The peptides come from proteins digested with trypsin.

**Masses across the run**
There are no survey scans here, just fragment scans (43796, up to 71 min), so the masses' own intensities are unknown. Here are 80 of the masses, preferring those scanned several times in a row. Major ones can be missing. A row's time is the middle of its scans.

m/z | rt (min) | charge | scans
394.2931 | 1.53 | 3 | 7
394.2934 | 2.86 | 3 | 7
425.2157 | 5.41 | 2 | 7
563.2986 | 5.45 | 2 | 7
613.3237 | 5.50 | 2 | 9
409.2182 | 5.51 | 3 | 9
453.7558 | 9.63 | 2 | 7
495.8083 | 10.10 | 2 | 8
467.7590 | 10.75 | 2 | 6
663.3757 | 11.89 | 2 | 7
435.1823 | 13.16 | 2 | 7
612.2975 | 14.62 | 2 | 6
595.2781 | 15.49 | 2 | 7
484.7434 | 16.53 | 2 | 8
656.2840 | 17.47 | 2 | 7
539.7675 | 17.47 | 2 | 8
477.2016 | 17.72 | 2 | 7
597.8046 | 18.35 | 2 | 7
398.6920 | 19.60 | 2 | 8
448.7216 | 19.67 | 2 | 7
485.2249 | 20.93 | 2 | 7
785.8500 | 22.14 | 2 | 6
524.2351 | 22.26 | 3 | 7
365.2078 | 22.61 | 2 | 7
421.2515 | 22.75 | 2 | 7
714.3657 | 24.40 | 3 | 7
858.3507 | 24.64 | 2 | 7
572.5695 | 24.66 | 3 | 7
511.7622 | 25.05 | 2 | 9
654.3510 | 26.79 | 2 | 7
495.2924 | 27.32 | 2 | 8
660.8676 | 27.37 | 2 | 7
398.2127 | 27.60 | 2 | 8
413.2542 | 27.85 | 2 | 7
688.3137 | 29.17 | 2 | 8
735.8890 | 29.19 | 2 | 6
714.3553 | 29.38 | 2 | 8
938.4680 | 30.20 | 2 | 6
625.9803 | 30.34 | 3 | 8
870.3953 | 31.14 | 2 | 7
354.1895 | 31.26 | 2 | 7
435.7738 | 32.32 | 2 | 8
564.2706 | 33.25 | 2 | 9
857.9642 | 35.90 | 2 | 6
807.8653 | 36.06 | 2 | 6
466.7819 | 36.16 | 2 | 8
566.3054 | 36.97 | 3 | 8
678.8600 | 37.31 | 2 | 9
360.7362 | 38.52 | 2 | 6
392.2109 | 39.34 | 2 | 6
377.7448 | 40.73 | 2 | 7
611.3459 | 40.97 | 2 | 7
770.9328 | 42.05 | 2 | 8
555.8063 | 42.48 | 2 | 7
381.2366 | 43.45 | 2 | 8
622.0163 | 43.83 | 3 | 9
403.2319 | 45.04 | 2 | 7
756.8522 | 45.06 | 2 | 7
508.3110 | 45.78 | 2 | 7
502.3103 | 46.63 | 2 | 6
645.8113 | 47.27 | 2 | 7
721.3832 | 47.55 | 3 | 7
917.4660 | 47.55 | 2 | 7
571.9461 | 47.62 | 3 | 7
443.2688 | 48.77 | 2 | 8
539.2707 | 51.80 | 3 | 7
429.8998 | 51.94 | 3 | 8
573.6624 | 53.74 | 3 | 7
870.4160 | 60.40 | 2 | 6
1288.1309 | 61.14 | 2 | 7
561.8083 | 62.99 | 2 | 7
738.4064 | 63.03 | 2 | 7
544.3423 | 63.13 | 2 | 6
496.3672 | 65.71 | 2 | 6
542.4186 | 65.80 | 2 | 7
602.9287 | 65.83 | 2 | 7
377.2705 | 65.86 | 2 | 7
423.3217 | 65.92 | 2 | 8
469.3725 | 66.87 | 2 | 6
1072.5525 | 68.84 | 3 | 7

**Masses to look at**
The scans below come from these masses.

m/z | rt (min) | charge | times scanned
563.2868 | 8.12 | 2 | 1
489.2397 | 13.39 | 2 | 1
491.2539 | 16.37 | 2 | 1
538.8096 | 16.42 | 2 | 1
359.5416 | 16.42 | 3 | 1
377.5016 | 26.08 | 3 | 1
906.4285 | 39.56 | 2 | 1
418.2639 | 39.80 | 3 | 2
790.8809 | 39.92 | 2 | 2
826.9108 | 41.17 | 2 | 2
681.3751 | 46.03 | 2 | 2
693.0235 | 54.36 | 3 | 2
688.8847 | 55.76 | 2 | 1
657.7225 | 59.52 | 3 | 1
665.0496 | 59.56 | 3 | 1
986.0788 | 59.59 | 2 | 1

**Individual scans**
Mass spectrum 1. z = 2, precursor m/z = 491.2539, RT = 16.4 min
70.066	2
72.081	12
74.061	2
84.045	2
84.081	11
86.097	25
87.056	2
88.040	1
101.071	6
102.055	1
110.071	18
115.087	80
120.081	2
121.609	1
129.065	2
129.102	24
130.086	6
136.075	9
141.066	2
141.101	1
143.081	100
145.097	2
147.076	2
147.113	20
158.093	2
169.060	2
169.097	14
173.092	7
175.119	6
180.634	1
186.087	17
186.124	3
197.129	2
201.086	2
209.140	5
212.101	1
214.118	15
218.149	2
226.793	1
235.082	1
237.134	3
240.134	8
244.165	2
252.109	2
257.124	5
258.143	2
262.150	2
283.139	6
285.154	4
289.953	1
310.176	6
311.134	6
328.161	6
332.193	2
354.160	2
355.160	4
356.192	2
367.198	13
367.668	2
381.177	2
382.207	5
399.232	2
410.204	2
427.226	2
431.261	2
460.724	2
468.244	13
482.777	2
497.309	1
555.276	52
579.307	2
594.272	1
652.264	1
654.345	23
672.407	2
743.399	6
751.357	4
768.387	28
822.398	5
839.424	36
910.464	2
Proposed peptide: AAANVSTGYK
Certainty: high, 99%
Peak annotations: 72.081 = immonium V, 74.061 = immonium T, 84.081 = immonium K-NH3, 87.056 = immonium N, 115.087 = a2, 129.102 = y1-H2O, 130.086 = y1-NH3, 136.075 = immonium Y, 143.081 = b2, 147.113 = y1, 158.093 = int(AN-CO), 186.087 = int(AN), 186.124 = a3, 214.118 = b3, 257.124 = int(AAN), 285.154 = int(ANV), 310.176 = y2, 311.134 = b4-NH3, 328.161 = b4, 356.192 = int(AANV), 367.198 = y3, 399.232 = a5, 410.204 = b5-NH3, 427.226 = b5, 468.244 = y4, 555.276 = y5, 654.345 = y6, 751.357 = y7-NH3, 768.387 = y7, 822.398 = y8-NH3, 839.424 = y8, 910.464 = y9

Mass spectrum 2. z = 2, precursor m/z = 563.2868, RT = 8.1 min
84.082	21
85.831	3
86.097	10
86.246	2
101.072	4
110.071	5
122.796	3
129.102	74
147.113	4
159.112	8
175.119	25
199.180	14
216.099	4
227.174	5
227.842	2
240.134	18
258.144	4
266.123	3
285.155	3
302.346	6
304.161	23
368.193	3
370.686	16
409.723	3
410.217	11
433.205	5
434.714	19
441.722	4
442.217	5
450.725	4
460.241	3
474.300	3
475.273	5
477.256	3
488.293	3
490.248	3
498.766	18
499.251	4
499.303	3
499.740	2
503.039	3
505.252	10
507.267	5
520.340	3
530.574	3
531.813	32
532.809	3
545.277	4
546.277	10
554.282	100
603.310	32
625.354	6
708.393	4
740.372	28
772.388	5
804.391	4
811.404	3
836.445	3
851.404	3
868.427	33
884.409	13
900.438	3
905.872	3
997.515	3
Proposed peptide: EKGAHGLEER
Certainty: low, 50%
Not ruled out: EKGAHGIEER [low, 50%]
Mass alone cannot separate the I and L versions.
Peak annotations for the first candidate: 84.082 = immonium K-NH3, 86.097 = immonium L/I, 110.071 = immonium H, 175.119 = y1, 240.134 = b2-H2O, 258.144 = b2, 266.123 = int(GAH), 304.161 = y2, 368.193 = b4-H2O, 370.686 = y6 2+, 433.205 = y3, 434.714 = y8 2+, 490.248 = y9-NH3 2+, 498.766 = y9 2+, 505.252 = b5-H2O, 554.282 = precursor-H2O 2+, 603.310 = y5, 740.372 = y6, 804.391 = b8-H2O, 811.404 = y7, 851.404 = y8-NH3, 868.427 = y8

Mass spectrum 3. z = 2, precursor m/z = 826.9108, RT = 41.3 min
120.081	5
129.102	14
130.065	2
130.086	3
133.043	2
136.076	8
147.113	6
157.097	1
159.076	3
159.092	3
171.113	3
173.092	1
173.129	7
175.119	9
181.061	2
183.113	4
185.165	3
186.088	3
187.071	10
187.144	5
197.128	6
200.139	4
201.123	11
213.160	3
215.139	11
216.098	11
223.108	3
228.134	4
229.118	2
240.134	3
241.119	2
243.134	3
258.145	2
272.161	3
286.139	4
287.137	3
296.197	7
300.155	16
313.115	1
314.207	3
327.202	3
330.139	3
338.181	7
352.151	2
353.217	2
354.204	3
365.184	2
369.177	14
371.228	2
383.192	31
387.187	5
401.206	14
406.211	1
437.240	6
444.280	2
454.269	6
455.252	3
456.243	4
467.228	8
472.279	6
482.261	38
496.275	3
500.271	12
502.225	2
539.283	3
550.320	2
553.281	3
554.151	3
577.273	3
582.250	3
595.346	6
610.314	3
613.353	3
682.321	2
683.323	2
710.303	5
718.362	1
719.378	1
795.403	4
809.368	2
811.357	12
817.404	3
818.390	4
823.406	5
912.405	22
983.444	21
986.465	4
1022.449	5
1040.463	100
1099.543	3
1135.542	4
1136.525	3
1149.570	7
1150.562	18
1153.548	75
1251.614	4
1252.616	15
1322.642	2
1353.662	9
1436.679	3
Proposed peptide: GEITVIGATTQDEYR
Certainty: high, 99%
Peak annotations: 136.076 = immonium Y, 159.076 = a2, 171.113 = int(IG), 173.092 = int(AT), 173.129 = int(TV-CO), 175.119 = y1, 183.113 = int(TV-H2O), 185.165 = int(VI-CO), 187.071 = b2, 187.144 = int(IT-CO), 197.128 = int(IT-H2O), 201.123 = int(TV), 213.160 = int(VI), 215.139 = int(IT), 243.134 = int(EI), 272.161 = a3, 296.197 = int(ITV-H2O), 300.155 = b3, 314.207 = int(ITV), 338.181 = y2, 371.228 = int(TVIG), 383.192 = b4-H2O, 401.206 = b4, 467.228 = y3, 472.279 = a5, 482.261 = b5-H2O, 500.271 = b5, 577.273 = y10 2+, 582.250 = y4, 595.346 = b6-H2O, 613.353 = b6, 710.303 = y5, 811.357 = y6, 818.390 = precursor-NH3 2+, 912.405 = y7, 983.444 = y8, 1022.449 = y9-H2O, 1040.463 = y9, 1135.542 = y10-H2O, 1136.525 = y10-NH3, 1153.548 = y10, 1252.616 = y11, 1353.662 = y12

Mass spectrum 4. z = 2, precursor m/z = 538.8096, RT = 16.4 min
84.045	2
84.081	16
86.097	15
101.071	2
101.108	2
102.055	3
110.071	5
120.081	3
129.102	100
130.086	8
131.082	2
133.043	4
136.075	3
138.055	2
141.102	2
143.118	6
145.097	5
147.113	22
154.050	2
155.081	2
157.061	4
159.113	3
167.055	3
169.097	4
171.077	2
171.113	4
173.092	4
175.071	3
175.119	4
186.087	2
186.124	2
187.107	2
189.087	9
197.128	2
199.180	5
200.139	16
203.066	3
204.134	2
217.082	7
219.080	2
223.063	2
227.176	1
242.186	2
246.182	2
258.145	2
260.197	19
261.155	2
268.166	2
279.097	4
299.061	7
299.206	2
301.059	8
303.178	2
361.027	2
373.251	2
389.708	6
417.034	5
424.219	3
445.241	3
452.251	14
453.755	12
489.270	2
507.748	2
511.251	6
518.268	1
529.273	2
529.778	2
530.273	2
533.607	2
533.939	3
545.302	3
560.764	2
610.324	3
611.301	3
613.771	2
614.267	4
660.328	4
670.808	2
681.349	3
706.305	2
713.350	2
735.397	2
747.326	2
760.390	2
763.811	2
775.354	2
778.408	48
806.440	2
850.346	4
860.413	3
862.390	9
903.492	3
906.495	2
Proposed peptide: VAKPAVSYGGK
Certainty: high, 99%
Peak annotations: 84.081 = immonium K-NH3, 101.108 = immonium K, 129.102 = y1-H2O, 130.086 = y1-NH3, 136.075 = immonium Y, 143.118 = a2, 147.113 = y1, 171.113 = b2, 186.124 = y2-H2O, 187.107 = y2-NH3, 204.134 = y2, 258.145 = int(AVS), 261.155 = y3, 268.166 = int(PAV), 299.206 = b3, 389.708 = y8 2+, 424.219 = y4, 445.241 = y9-NH3 2+, 453.755 = y9 2+, 489.270 = y10 2+, 511.251 = y5, 610.324 = y6, 681.349 = y7, 778.408 = y8

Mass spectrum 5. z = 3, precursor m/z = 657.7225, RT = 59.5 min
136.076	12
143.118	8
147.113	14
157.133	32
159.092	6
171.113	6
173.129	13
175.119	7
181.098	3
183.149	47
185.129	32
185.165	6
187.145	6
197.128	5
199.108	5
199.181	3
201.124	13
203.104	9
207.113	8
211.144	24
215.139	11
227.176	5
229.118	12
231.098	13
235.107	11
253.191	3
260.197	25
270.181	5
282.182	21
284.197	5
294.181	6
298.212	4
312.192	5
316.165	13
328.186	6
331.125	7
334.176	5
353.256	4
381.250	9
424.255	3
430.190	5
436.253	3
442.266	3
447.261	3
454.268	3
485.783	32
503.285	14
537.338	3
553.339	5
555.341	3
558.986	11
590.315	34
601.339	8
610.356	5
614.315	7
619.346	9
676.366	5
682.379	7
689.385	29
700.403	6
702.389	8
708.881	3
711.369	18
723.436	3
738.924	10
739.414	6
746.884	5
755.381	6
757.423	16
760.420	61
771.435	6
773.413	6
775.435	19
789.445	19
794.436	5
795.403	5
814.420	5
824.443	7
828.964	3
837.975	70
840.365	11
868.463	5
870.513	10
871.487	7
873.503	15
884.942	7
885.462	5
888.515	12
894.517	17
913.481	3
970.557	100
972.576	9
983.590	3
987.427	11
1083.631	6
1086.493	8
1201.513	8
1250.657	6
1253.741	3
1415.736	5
Proposed peptide: FSVLTAVGLLPIAVSGADIK
Certainty: high, 99%
Peak annotations: 147.113 = y1, 207.113 = a2, 235.107 = b2, 260.197 = y2, 270.181 = int(VGL), 282.182 = int(PIA), 284.197 = int(GLL), 316.165 = b3-H2O, 331.125 = int(SGAD), 334.176 = b3, 381.250 = int(GLLP), 447.261 = b4, 485.783 = y10 2+, 503.285 = y5, 590.315 = y6, 601.339 = b6-H2O, 619.346 = b6, 689.385 = y7, 700.403 = b7-H2O, 757.423 = b8-H2O, 760.420 = y8, 775.435 = b8, 870.513 = b9-H2O, 873.503 = y9, 888.515 = b9, 970.557 = y10, 983.590 = b10-H2O, 1083.631 = y11, 1253.741 = y13

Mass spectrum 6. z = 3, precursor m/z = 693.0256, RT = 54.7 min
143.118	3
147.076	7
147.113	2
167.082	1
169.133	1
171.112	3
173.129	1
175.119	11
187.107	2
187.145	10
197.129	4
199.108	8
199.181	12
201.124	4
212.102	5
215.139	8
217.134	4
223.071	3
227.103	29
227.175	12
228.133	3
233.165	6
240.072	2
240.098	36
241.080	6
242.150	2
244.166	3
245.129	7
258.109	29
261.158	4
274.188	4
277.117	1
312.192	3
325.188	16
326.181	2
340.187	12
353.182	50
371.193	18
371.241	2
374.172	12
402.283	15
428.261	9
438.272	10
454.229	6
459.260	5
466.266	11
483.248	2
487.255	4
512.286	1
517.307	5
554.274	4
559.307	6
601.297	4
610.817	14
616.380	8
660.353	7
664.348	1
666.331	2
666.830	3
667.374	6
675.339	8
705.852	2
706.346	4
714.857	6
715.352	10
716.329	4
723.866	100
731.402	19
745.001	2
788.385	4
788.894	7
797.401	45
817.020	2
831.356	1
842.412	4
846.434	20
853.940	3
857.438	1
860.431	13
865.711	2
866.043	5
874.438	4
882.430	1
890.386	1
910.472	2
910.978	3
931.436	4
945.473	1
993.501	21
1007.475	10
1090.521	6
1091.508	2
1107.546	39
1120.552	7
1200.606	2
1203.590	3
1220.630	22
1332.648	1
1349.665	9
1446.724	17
Proposed peptide: EQLIFPEINFDDVDKVR
Certainty: high, 99%
Peak annotations: 175.119 = y1, 199.108 = int(PE-CO), 199.181 = int(LI-CO), 217.134 = int(FP-CO), 227.103 = int(PE), 227.175 = int(LI), 228.133 = int(IN), 233.165 = int(IF-CO), 240.098 = b2-H2O, 241.080 = b2-NH3, 242.150 = int(QL), 245.129 = int(FP), 258.109 = b2, 261.158 = int(IF), 274.188 = y2, 340.187 = int(PEI), 353.182 = b3-H2O, 371.193 = b3, 374.172 = int(FPE), 402.283 = y3, 454.229 = int(PEIN), 466.266 = b4-H2O, 487.255 = int(IFPE), 517.307 = y4, 554.274 = y9 2+, 601.297 = int(PEINF), 610.817 = y10 2+, 616.380 = y5, 666.331 = y11-H2O 2+, 666.830 = y11-NH3 2+, 675.339 = y11 2+, 714.857 = y12-H2O 2+, 715.352 = y12-NH3 2+, 716.329 = int(PEINFD), 723.866 = y12 2+, 731.402 = y6, 788.894 = y13-NH3 2+, 797.401 = y13 2+, 846.434 = y7, 853.940 = y14 2+, 857.438 = b7, 993.501 = y8, 1090.521 = y9-NH3, 1107.546 = y9, 1203.590 = y10-NH3, 1220.630 = y10, 1332.648 = y11-NH3, 1349.665 = y11, 1446.724 = y12

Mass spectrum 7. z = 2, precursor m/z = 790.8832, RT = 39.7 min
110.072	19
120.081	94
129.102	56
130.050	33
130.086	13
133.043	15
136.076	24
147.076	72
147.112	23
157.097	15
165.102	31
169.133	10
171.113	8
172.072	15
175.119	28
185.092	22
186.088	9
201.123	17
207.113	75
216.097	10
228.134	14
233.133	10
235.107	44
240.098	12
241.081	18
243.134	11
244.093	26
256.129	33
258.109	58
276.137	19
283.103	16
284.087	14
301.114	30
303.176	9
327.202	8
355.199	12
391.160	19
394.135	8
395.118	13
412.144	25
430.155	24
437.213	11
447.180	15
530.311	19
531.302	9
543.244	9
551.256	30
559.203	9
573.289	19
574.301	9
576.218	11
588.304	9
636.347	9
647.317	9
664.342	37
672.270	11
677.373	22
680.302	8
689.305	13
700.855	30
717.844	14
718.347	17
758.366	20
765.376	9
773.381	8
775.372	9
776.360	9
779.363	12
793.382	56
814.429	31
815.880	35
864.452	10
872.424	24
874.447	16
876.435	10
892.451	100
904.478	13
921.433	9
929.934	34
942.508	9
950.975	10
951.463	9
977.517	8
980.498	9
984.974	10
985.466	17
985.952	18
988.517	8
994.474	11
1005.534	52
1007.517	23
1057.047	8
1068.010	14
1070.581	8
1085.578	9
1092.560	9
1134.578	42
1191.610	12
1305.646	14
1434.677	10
Proposed peptide: LGEHNIEVLEGNEQ
Certainty: high, 99%
Peak annotations: 110.072 = immonium H, 130.050 = y1-NH3, 147.076 = y1, 171.113 = b2, 258.109 = y2-H2O, 283.103 = int(EGN-H2O), 301.114 = int(EGN), 430.155 = y4-NH3, 437.213 = b4, 447.180 = y4, 551.256 = b5, 559.203 = y5-NH3, 576.218 = y5, 636.347 = a6, 647.317 = b6-NH3, 664.342 = b6, 689.305 = y6, 717.844 = b13 2+, 718.347 = b13 2+ isotope, 775.372 = b7-H2O, 776.360 = b7-NH3, 793.382 = b7, 864.452 = a8, 874.447 = b8-H2O, 892.451 = b8, 988.517 = b9-NH3, 1005.534 = b9, 1134.578 = b10, 1191.610 = b11, 1305.646 = b12, 1434.677 = b13

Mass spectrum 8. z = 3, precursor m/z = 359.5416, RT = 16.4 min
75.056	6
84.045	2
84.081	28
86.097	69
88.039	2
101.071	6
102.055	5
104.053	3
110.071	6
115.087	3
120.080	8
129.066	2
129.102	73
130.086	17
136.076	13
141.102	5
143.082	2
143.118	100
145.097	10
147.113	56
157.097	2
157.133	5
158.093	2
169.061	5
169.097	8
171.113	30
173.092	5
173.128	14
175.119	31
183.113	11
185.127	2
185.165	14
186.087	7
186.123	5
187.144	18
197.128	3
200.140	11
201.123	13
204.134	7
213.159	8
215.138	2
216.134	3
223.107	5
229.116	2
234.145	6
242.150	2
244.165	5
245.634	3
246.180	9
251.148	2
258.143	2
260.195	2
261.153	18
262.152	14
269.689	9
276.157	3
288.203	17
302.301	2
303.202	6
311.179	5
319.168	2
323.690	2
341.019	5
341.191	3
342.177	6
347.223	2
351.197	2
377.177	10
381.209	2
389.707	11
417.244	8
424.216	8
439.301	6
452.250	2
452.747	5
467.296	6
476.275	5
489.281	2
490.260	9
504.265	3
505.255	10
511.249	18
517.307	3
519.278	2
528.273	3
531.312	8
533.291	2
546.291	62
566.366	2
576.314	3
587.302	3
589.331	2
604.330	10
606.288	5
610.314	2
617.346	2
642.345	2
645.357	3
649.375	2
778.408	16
The same neutral mass as scan 4, at another charge and at about the same time. Shared peaks include that scan's y2, y3, y4, y5, y6, y8, y8 2+ and y10 2+.
Proposed peptide: VAKPAVSYGGK
Certainty: high, 99%
Peak annotations: 84.081 = immonium K-NH3, 129.102 = y1-H2O, 130.086 = y1-NH3, 136.076 = immonium Y, 141.102 = b3-H2O 2+, 143.118 = a2, 147.113 = y1, 171.113 = b2, 186.123 = y2-H2O, 204.134 = y2, 258.143 = int(AVS), 261.153 = y3, 389.707 = y8 2+, 424.216 = y4, 439.301 = a5, 467.296 = b5, 489.281 = y10 2+, 511.249 = y5, 566.366 = b6, 610.314 = y6, 778.408 = y8

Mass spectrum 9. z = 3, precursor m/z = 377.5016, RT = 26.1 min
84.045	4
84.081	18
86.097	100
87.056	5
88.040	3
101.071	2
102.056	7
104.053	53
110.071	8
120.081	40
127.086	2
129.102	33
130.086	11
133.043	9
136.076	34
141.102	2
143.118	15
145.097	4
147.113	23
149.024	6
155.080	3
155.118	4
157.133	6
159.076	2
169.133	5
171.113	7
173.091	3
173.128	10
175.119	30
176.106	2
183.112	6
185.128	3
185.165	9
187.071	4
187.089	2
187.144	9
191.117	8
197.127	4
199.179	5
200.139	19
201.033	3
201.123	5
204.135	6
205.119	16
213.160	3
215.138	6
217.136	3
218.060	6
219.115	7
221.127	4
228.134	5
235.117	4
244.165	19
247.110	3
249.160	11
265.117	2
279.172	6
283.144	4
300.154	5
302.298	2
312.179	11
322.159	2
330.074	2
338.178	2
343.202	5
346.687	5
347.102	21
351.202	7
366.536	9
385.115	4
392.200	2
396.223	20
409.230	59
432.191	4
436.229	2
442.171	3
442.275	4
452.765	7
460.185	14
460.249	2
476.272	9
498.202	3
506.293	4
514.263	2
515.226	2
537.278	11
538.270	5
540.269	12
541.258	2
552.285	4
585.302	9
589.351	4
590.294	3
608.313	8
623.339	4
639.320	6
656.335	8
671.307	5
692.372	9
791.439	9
Proposed peptide: C[+57.0215]GELMMPHR
Certainty: high, 99%
Peak annotations: 84.045 = immonium E-H2O, 86.097 = immonium L/I, 102.056 = immonium E, 104.053 = immonium M, 110.071 = immonium H, 133.043 = a1, 175.119 = y1, 205.119 = y3 2+, 218.060 = b2, 300.154 = int(GEL), 312.179 = y2, 347.102 = b3, 392.200 = y3-NH3, 409.230 = y3, 432.191 = a4, 442.171 = b4-H2O, 460.185 = b4, 540.269 = y4, 671.307 = y5

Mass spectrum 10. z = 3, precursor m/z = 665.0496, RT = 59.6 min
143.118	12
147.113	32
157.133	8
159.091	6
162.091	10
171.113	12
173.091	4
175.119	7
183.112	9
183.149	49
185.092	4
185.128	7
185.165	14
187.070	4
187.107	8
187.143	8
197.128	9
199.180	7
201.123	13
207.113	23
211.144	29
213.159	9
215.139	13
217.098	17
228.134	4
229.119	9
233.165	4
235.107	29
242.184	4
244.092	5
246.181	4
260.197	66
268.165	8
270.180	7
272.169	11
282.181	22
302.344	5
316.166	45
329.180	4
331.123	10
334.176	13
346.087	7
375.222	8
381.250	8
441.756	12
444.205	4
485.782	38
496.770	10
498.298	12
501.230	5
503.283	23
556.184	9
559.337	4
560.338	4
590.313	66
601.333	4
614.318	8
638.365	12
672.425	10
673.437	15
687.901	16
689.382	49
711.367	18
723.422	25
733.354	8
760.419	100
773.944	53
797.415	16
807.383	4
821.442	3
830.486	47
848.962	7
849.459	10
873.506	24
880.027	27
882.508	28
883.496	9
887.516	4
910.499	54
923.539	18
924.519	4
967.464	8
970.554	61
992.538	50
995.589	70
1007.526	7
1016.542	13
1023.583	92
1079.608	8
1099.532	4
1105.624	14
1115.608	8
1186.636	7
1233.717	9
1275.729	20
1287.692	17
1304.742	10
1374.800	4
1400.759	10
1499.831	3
Proposed peptide: none found

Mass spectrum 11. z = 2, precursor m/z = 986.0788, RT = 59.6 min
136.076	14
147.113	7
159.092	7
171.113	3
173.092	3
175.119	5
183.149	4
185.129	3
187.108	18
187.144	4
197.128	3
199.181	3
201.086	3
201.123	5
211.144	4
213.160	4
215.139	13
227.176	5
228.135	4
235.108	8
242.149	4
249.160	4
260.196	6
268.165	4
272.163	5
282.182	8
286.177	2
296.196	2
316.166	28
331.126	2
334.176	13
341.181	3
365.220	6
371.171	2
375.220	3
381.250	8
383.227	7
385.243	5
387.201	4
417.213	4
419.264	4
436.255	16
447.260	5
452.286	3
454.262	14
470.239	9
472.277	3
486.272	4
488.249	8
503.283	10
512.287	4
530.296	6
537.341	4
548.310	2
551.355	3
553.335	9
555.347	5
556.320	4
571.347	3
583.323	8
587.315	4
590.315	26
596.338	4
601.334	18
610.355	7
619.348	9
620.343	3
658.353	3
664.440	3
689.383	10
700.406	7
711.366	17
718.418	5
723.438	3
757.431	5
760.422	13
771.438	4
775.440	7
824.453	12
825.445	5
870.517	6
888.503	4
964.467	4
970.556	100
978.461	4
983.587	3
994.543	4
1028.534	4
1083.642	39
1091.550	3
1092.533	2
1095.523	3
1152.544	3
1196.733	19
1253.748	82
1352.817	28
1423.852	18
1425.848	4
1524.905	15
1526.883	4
The same neutral mass as scan 5, in a different charge state and at about the same time. Recurring here: scan 5's y2, y5, y6, y7, y8, y10, y11 and y13.
Proposed peptide: FSVLTAVGLLPIAVSGADIK
Certainty: high, 99%
Peak annotations: 147.113 = y1, 171.113 = int(AV), 173.092 = int(TA), 183.149 = int(LP-CO), 185.129 = int(IA), 187.108 = int(SV), 187.144 = int(LT-CO), 197.128 = int(LT-H2O), 199.181 = int(LL-CO), 211.144 = int(LP), 213.160 = int(VL), 215.139 = int(LT), 227.176 = int(LL), 228.135 = int(AVG), 235.108 = b2, 260.196 = y2, 268.165 = int(LTA-H2O), 272.163 = int(TAV), 282.182 = int(PIA), 286.177 = int(LTA), 316.166 = b3-H2O, 331.126 = int(SGAD), 334.176 = b3, 375.220 = y3, 381.250 = int(GLLP), 385.243 = int(VLTA), 419.264 = a4, 447.260 = b4, 503.283 = y5, 530.296 = b5-H2O, 548.310 = b5, 590.315 = y6, 601.334 = b6-H2O, 619.348 = b6, 689.383 = y7, 700.406 = b7-H2O, 718.418 = b7, 757.431 = b8-H2O, 760.422 = y8, 775.440 = b8, 870.517 = b9-H2O, 970.556 = y10, 983.587 = b10-H2O, 1083.642 = y11, 1196.733 = y12, 1253.748 = y13, 1352.817 = y14, 1423.852 = y15, 1524.905 = y16

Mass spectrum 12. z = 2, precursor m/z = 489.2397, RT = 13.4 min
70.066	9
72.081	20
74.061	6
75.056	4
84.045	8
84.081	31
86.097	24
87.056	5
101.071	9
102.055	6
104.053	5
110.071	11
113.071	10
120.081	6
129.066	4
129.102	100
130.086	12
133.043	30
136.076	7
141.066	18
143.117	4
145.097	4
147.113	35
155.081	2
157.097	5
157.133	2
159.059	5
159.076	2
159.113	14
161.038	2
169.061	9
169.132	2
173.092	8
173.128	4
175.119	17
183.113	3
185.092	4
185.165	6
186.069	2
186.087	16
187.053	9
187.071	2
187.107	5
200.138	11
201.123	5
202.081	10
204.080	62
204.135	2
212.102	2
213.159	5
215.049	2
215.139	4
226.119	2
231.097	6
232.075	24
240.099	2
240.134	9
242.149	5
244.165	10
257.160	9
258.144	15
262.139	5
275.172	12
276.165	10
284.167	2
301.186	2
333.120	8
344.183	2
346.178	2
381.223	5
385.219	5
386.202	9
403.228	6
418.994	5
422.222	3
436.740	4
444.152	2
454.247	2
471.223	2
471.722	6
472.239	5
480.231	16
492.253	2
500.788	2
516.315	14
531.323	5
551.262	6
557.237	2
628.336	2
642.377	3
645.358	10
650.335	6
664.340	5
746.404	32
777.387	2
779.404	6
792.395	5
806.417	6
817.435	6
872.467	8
Proposed peptide: C[+57.0215]ATELQQK
Certainty: high, 99%
Peak annotations: 74.061 = immonium T, 84.045 = immonium E-H2O, 84.081 = immonium K-NH3, 86.097 = immonium L/I, 101.071 = immonium Q, 102.055 = immonium E, 129.102 = y1-H2O, 130.086 = y1-NH3, 133.043 = a1, 147.113 = y1, 204.080 = a2, 232.075 = b2, 257.160 = y2-H2O, 258.144 = y2-NH3, 275.172 = y2, 333.120 = b3, 344.183 = int(TEL), 385.219 = y3-H2O, 386.202 = y3-NH3, 403.228 = y3, 444.152 = b4-H2O, 472.239 = int(TELQ), 480.231 = precursor-H2O 2+, 516.315 = y4, 557.237 = b5-H2O, 628.336 = y5-NH3, 645.358 = y5, 746.404 = y6, 817.435 = y7

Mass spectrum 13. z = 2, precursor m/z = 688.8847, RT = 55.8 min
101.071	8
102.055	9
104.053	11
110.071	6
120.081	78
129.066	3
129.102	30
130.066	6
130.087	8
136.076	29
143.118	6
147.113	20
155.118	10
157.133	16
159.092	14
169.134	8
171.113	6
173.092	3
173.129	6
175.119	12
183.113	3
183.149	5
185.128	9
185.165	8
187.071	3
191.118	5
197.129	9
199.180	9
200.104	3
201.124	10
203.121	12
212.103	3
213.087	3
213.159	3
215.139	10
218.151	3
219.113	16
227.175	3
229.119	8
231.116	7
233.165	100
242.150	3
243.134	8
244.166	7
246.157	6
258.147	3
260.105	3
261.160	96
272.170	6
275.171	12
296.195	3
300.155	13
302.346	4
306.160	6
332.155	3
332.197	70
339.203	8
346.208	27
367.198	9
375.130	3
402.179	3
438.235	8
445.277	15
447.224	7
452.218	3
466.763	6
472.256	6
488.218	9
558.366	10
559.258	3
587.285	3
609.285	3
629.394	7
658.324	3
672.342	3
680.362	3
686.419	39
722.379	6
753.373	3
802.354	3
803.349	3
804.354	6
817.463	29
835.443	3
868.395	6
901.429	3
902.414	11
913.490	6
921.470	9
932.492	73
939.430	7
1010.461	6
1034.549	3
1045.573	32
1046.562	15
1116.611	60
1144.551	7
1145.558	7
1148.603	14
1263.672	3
Proposed peptide: IFALDMGALVAGAK
Certainty: low, 50%
Not ruled out: LFALDMGALVAGAK [low, 50%]
Mass alone cannot separate the I and L versions.
Peak annotations for the first candidate: 101.071 = int(GA-CO), 104.053 = immonium M, 120.081 = immonium F, 129.066 = int(GA), 129.102 = y1-H2O, 130.087 = y1-NH3, 143.118 = int(VA-CO), 147.113 = y1, 157.133 = int(AL-CO), 171.113 = int(VA), 185.128 = int(AL), 185.165 = int(LV-CO), 191.118 = int(FA-CO), 200.104 = int(AGA), 201.124 = y2-NH3, 213.159 = int(LV), 218.151 = y2, 219.113 = int(FA), 229.119 = int(LD), 233.165 = a2, 242.150 = int(GAL), 258.147 = y3-NH3, 260.105 = int(MGA), 261.160 = b2, 275.171 = y3, 300.155 = int(ALD), 332.197 = b3, 346.208 = y4, 445.277 = b4, 447.224 = int(FALD), 558.366 = y6, 629.394 = y7, 686.419 = y8, 817.463 = y9, 932.492 = b9, 1045.573 = y11, 1116.611 = y12, 1263.672 = y13

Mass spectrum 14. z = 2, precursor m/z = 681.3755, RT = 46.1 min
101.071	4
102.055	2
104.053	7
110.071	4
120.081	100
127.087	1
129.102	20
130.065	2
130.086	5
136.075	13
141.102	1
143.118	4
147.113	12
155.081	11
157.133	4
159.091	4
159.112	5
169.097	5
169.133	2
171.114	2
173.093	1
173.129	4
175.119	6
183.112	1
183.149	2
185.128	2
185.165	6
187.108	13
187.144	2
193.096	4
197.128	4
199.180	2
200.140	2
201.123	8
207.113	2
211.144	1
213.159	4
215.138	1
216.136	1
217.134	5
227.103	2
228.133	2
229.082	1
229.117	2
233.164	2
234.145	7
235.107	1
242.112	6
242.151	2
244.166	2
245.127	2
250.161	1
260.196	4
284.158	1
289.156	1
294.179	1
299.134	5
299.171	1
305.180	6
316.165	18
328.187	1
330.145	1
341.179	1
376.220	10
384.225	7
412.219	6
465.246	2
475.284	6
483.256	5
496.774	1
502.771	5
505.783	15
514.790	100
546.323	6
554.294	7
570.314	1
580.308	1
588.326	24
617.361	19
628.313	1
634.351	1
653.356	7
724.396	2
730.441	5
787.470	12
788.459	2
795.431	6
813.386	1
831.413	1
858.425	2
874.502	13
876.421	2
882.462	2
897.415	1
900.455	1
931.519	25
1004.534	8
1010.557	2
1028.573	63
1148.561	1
Proposed peptide: VSFPGSGIAAVAASK
Certainty: high, 99%
Peak annotations: 120.081 = immonium F, 127.087 = int(PG-CO), 129.102 = y1-H2O, 130.086 = y1-NH3, 143.118 = int(GI-CO), 147.113 = y1, 155.081 = int(PG), 157.133 = int(IA-CO), 159.112 = a2, 169.097 = b2-H2O, 171.114 = int(GI), 185.128 = int(IA), 187.108 = b2, 207.113 = int(SF-CO), 216.136 = y2-H2O, 217.134 = int(FP-CO), 234.145 = y2, 235.107 = int(SF), 242.112 = int(PGS), 242.151 = int(GIA), 245.127 = int(FP), 299.134 = int(PGSG), 305.180 = y3, 316.165 = b3-H2O, 376.220 = y4, 412.219 = int(PGSGI), 475.284 = y5, 483.256 = int(PGSGIA), 505.783 = y12-H2O 2+, 514.790 = y12 2+, 546.323 = y6, 588.326 = y13 2+, 617.361 = y7, 730.441 = y8, 787.470 = y9, 874.502 = y10, 931.519 = y11, 1010.557 = y12-H2O, 1028.573 = y12

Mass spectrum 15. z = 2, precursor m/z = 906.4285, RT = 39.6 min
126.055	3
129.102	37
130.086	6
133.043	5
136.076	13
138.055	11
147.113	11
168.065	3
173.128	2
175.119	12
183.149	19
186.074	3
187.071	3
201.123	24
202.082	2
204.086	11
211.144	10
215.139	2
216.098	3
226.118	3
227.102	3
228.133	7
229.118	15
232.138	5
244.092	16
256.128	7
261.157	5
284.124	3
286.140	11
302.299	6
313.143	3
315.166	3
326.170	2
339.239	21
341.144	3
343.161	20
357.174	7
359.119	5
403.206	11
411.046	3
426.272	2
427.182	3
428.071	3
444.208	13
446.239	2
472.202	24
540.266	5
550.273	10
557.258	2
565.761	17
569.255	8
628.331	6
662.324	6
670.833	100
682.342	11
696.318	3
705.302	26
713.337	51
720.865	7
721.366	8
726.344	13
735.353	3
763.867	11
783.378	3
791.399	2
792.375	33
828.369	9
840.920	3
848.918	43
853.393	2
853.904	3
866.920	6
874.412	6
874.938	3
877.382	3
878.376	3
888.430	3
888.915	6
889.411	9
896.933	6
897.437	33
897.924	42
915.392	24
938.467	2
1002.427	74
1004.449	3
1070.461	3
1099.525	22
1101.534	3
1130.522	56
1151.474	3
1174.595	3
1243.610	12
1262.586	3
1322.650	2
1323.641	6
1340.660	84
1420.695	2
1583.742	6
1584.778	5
Proposed peptide: DLGGEPIKSSDYFGNGR
Certainty: high, 99%
Peak annotations: 136.076 = immonium Y, 175.119 = y1, 183.149 = int(PI-CO), 187.071 = int(GE), 201.123 = a2, 211.144 = int(PI), 227.102 = int(EP), 228.133 = int(LGG), 229.118 = b2, 232.138 = y2, 244.092 = int(GGE), 284.124 = int(GEP), 286.140 = b3, 315.166 = a4, 339.239 = int(PIK), 341.144 = int(GGEP), 343.161 = b4, 357.174 = int(LGGE), 403.206 = y4, 426.272 = int(PIKS), 444.208 = a5, 472.202 = b5, 550.273 = y5, 565.761 = y10 2+, 569.255 = b6, 628.331 = int(PIKSSD), 662.324 = y12-NH3 2+, 670.833 = y12 2+, 682.342 = b7, 713.337 = y6, 726.344 = y13-H2O 2+, 735.353 = y13 2+, 763.867 = y14 2+, 783.378 = y15-H2O 2+, 792.375 = y15 2+, 828.369 = y7, 848.918 = y16 2+, 897.924 = precursor-NH3 2+, 915.392 = y8, 1002.427 = y9, 1099.525 = b11, 1130.522 = y10, 1243.610 = y11, 1262.586 = b12, 1322.650 = y12-H2O, 1323.641 = y12-NH3, 1340.660 = y12, 1583.742 = y15

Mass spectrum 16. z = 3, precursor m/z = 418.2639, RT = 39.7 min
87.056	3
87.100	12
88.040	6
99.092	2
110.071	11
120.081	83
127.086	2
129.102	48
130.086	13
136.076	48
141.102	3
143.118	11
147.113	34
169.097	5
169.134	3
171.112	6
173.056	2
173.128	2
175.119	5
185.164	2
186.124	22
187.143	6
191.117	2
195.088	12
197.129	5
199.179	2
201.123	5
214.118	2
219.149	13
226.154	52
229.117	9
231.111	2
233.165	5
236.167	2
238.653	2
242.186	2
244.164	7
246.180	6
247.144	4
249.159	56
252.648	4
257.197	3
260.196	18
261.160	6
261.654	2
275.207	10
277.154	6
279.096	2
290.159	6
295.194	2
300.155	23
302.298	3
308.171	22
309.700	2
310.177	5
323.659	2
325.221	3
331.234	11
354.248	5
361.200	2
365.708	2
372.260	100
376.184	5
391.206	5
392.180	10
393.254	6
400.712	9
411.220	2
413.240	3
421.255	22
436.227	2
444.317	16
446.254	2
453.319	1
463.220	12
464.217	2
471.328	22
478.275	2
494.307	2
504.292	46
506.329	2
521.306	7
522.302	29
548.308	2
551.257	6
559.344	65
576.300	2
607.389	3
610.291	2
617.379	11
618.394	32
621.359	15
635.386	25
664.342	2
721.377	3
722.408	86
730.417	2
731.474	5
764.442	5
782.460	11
Proposed peptide: HGILTLFVPKK
Certainty: high, 99%
Peak annotations: 110.071 = immonium H, 120.081 = immonium F, 129.102 = y1-H2O, 130.086 = y1-NH3, 143.118 = int(GI-CO), 147.113 = y1, 169.134 = int(VP-CO), 171.112 = int(GI), 195.088 = b2, 197.129 = int(VP), 219.149 = int(FV-CO), 226.154 = int(PK), 233.165 = int(LF-CO), 236.167 = y4 2+, 247.144 = int(FV), 252.648 = b5-H2O 2+, 257.197 = y2-H2O, 261.160 = int(LF), 261.654 = b5 2+, 275.207 = y2, 290.159 = b3-H2O, 308.171 = b3, 309.700 = y5 2+, 325.221 = int(VPK), 354.248 = y3-H2O, 372.260 = y3, 421.255 = b4, 453.319 = y4-H2O, 471.328 = y4, 494.307 = a5, 504.292 = b5-H2O, 522.302 = b5, 607.389 = a6, 617.379 = b6-H2O, 618.394 = y5, 635.386 = b6, 731.474 = y6, 764.442 = b7-H2O, 782.460 = b7

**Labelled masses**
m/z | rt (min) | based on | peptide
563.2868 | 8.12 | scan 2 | EKGAHGLEER (I or L uncertain)
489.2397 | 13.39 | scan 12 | C[+57.0215]ATELQQK
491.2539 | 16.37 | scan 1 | AAANVSTGYK
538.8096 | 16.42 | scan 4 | VAKPAVSYGGK
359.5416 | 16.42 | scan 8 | VAKPAVSYGGK
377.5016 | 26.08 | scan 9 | C[+57.0215]GELMMPHR
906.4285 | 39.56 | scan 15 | DLGGEPIKSSDYFGNGR
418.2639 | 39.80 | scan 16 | HGILTLFVPKK
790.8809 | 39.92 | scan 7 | LGEHNIEVLEGNEQ
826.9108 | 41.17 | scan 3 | GEITVIGATTQDEYR
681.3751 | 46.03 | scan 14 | VSFPGSGIAAVAASK
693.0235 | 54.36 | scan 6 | EQLIFPEINFDDVDKVR
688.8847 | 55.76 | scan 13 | IFALDMGALVAGAK (I or L uncertain)
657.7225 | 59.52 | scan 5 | FSVLTAVGLLPIAVSGADIK
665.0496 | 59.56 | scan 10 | unassigned
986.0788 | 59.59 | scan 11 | FSVLTAVGLLPIAVSGADIK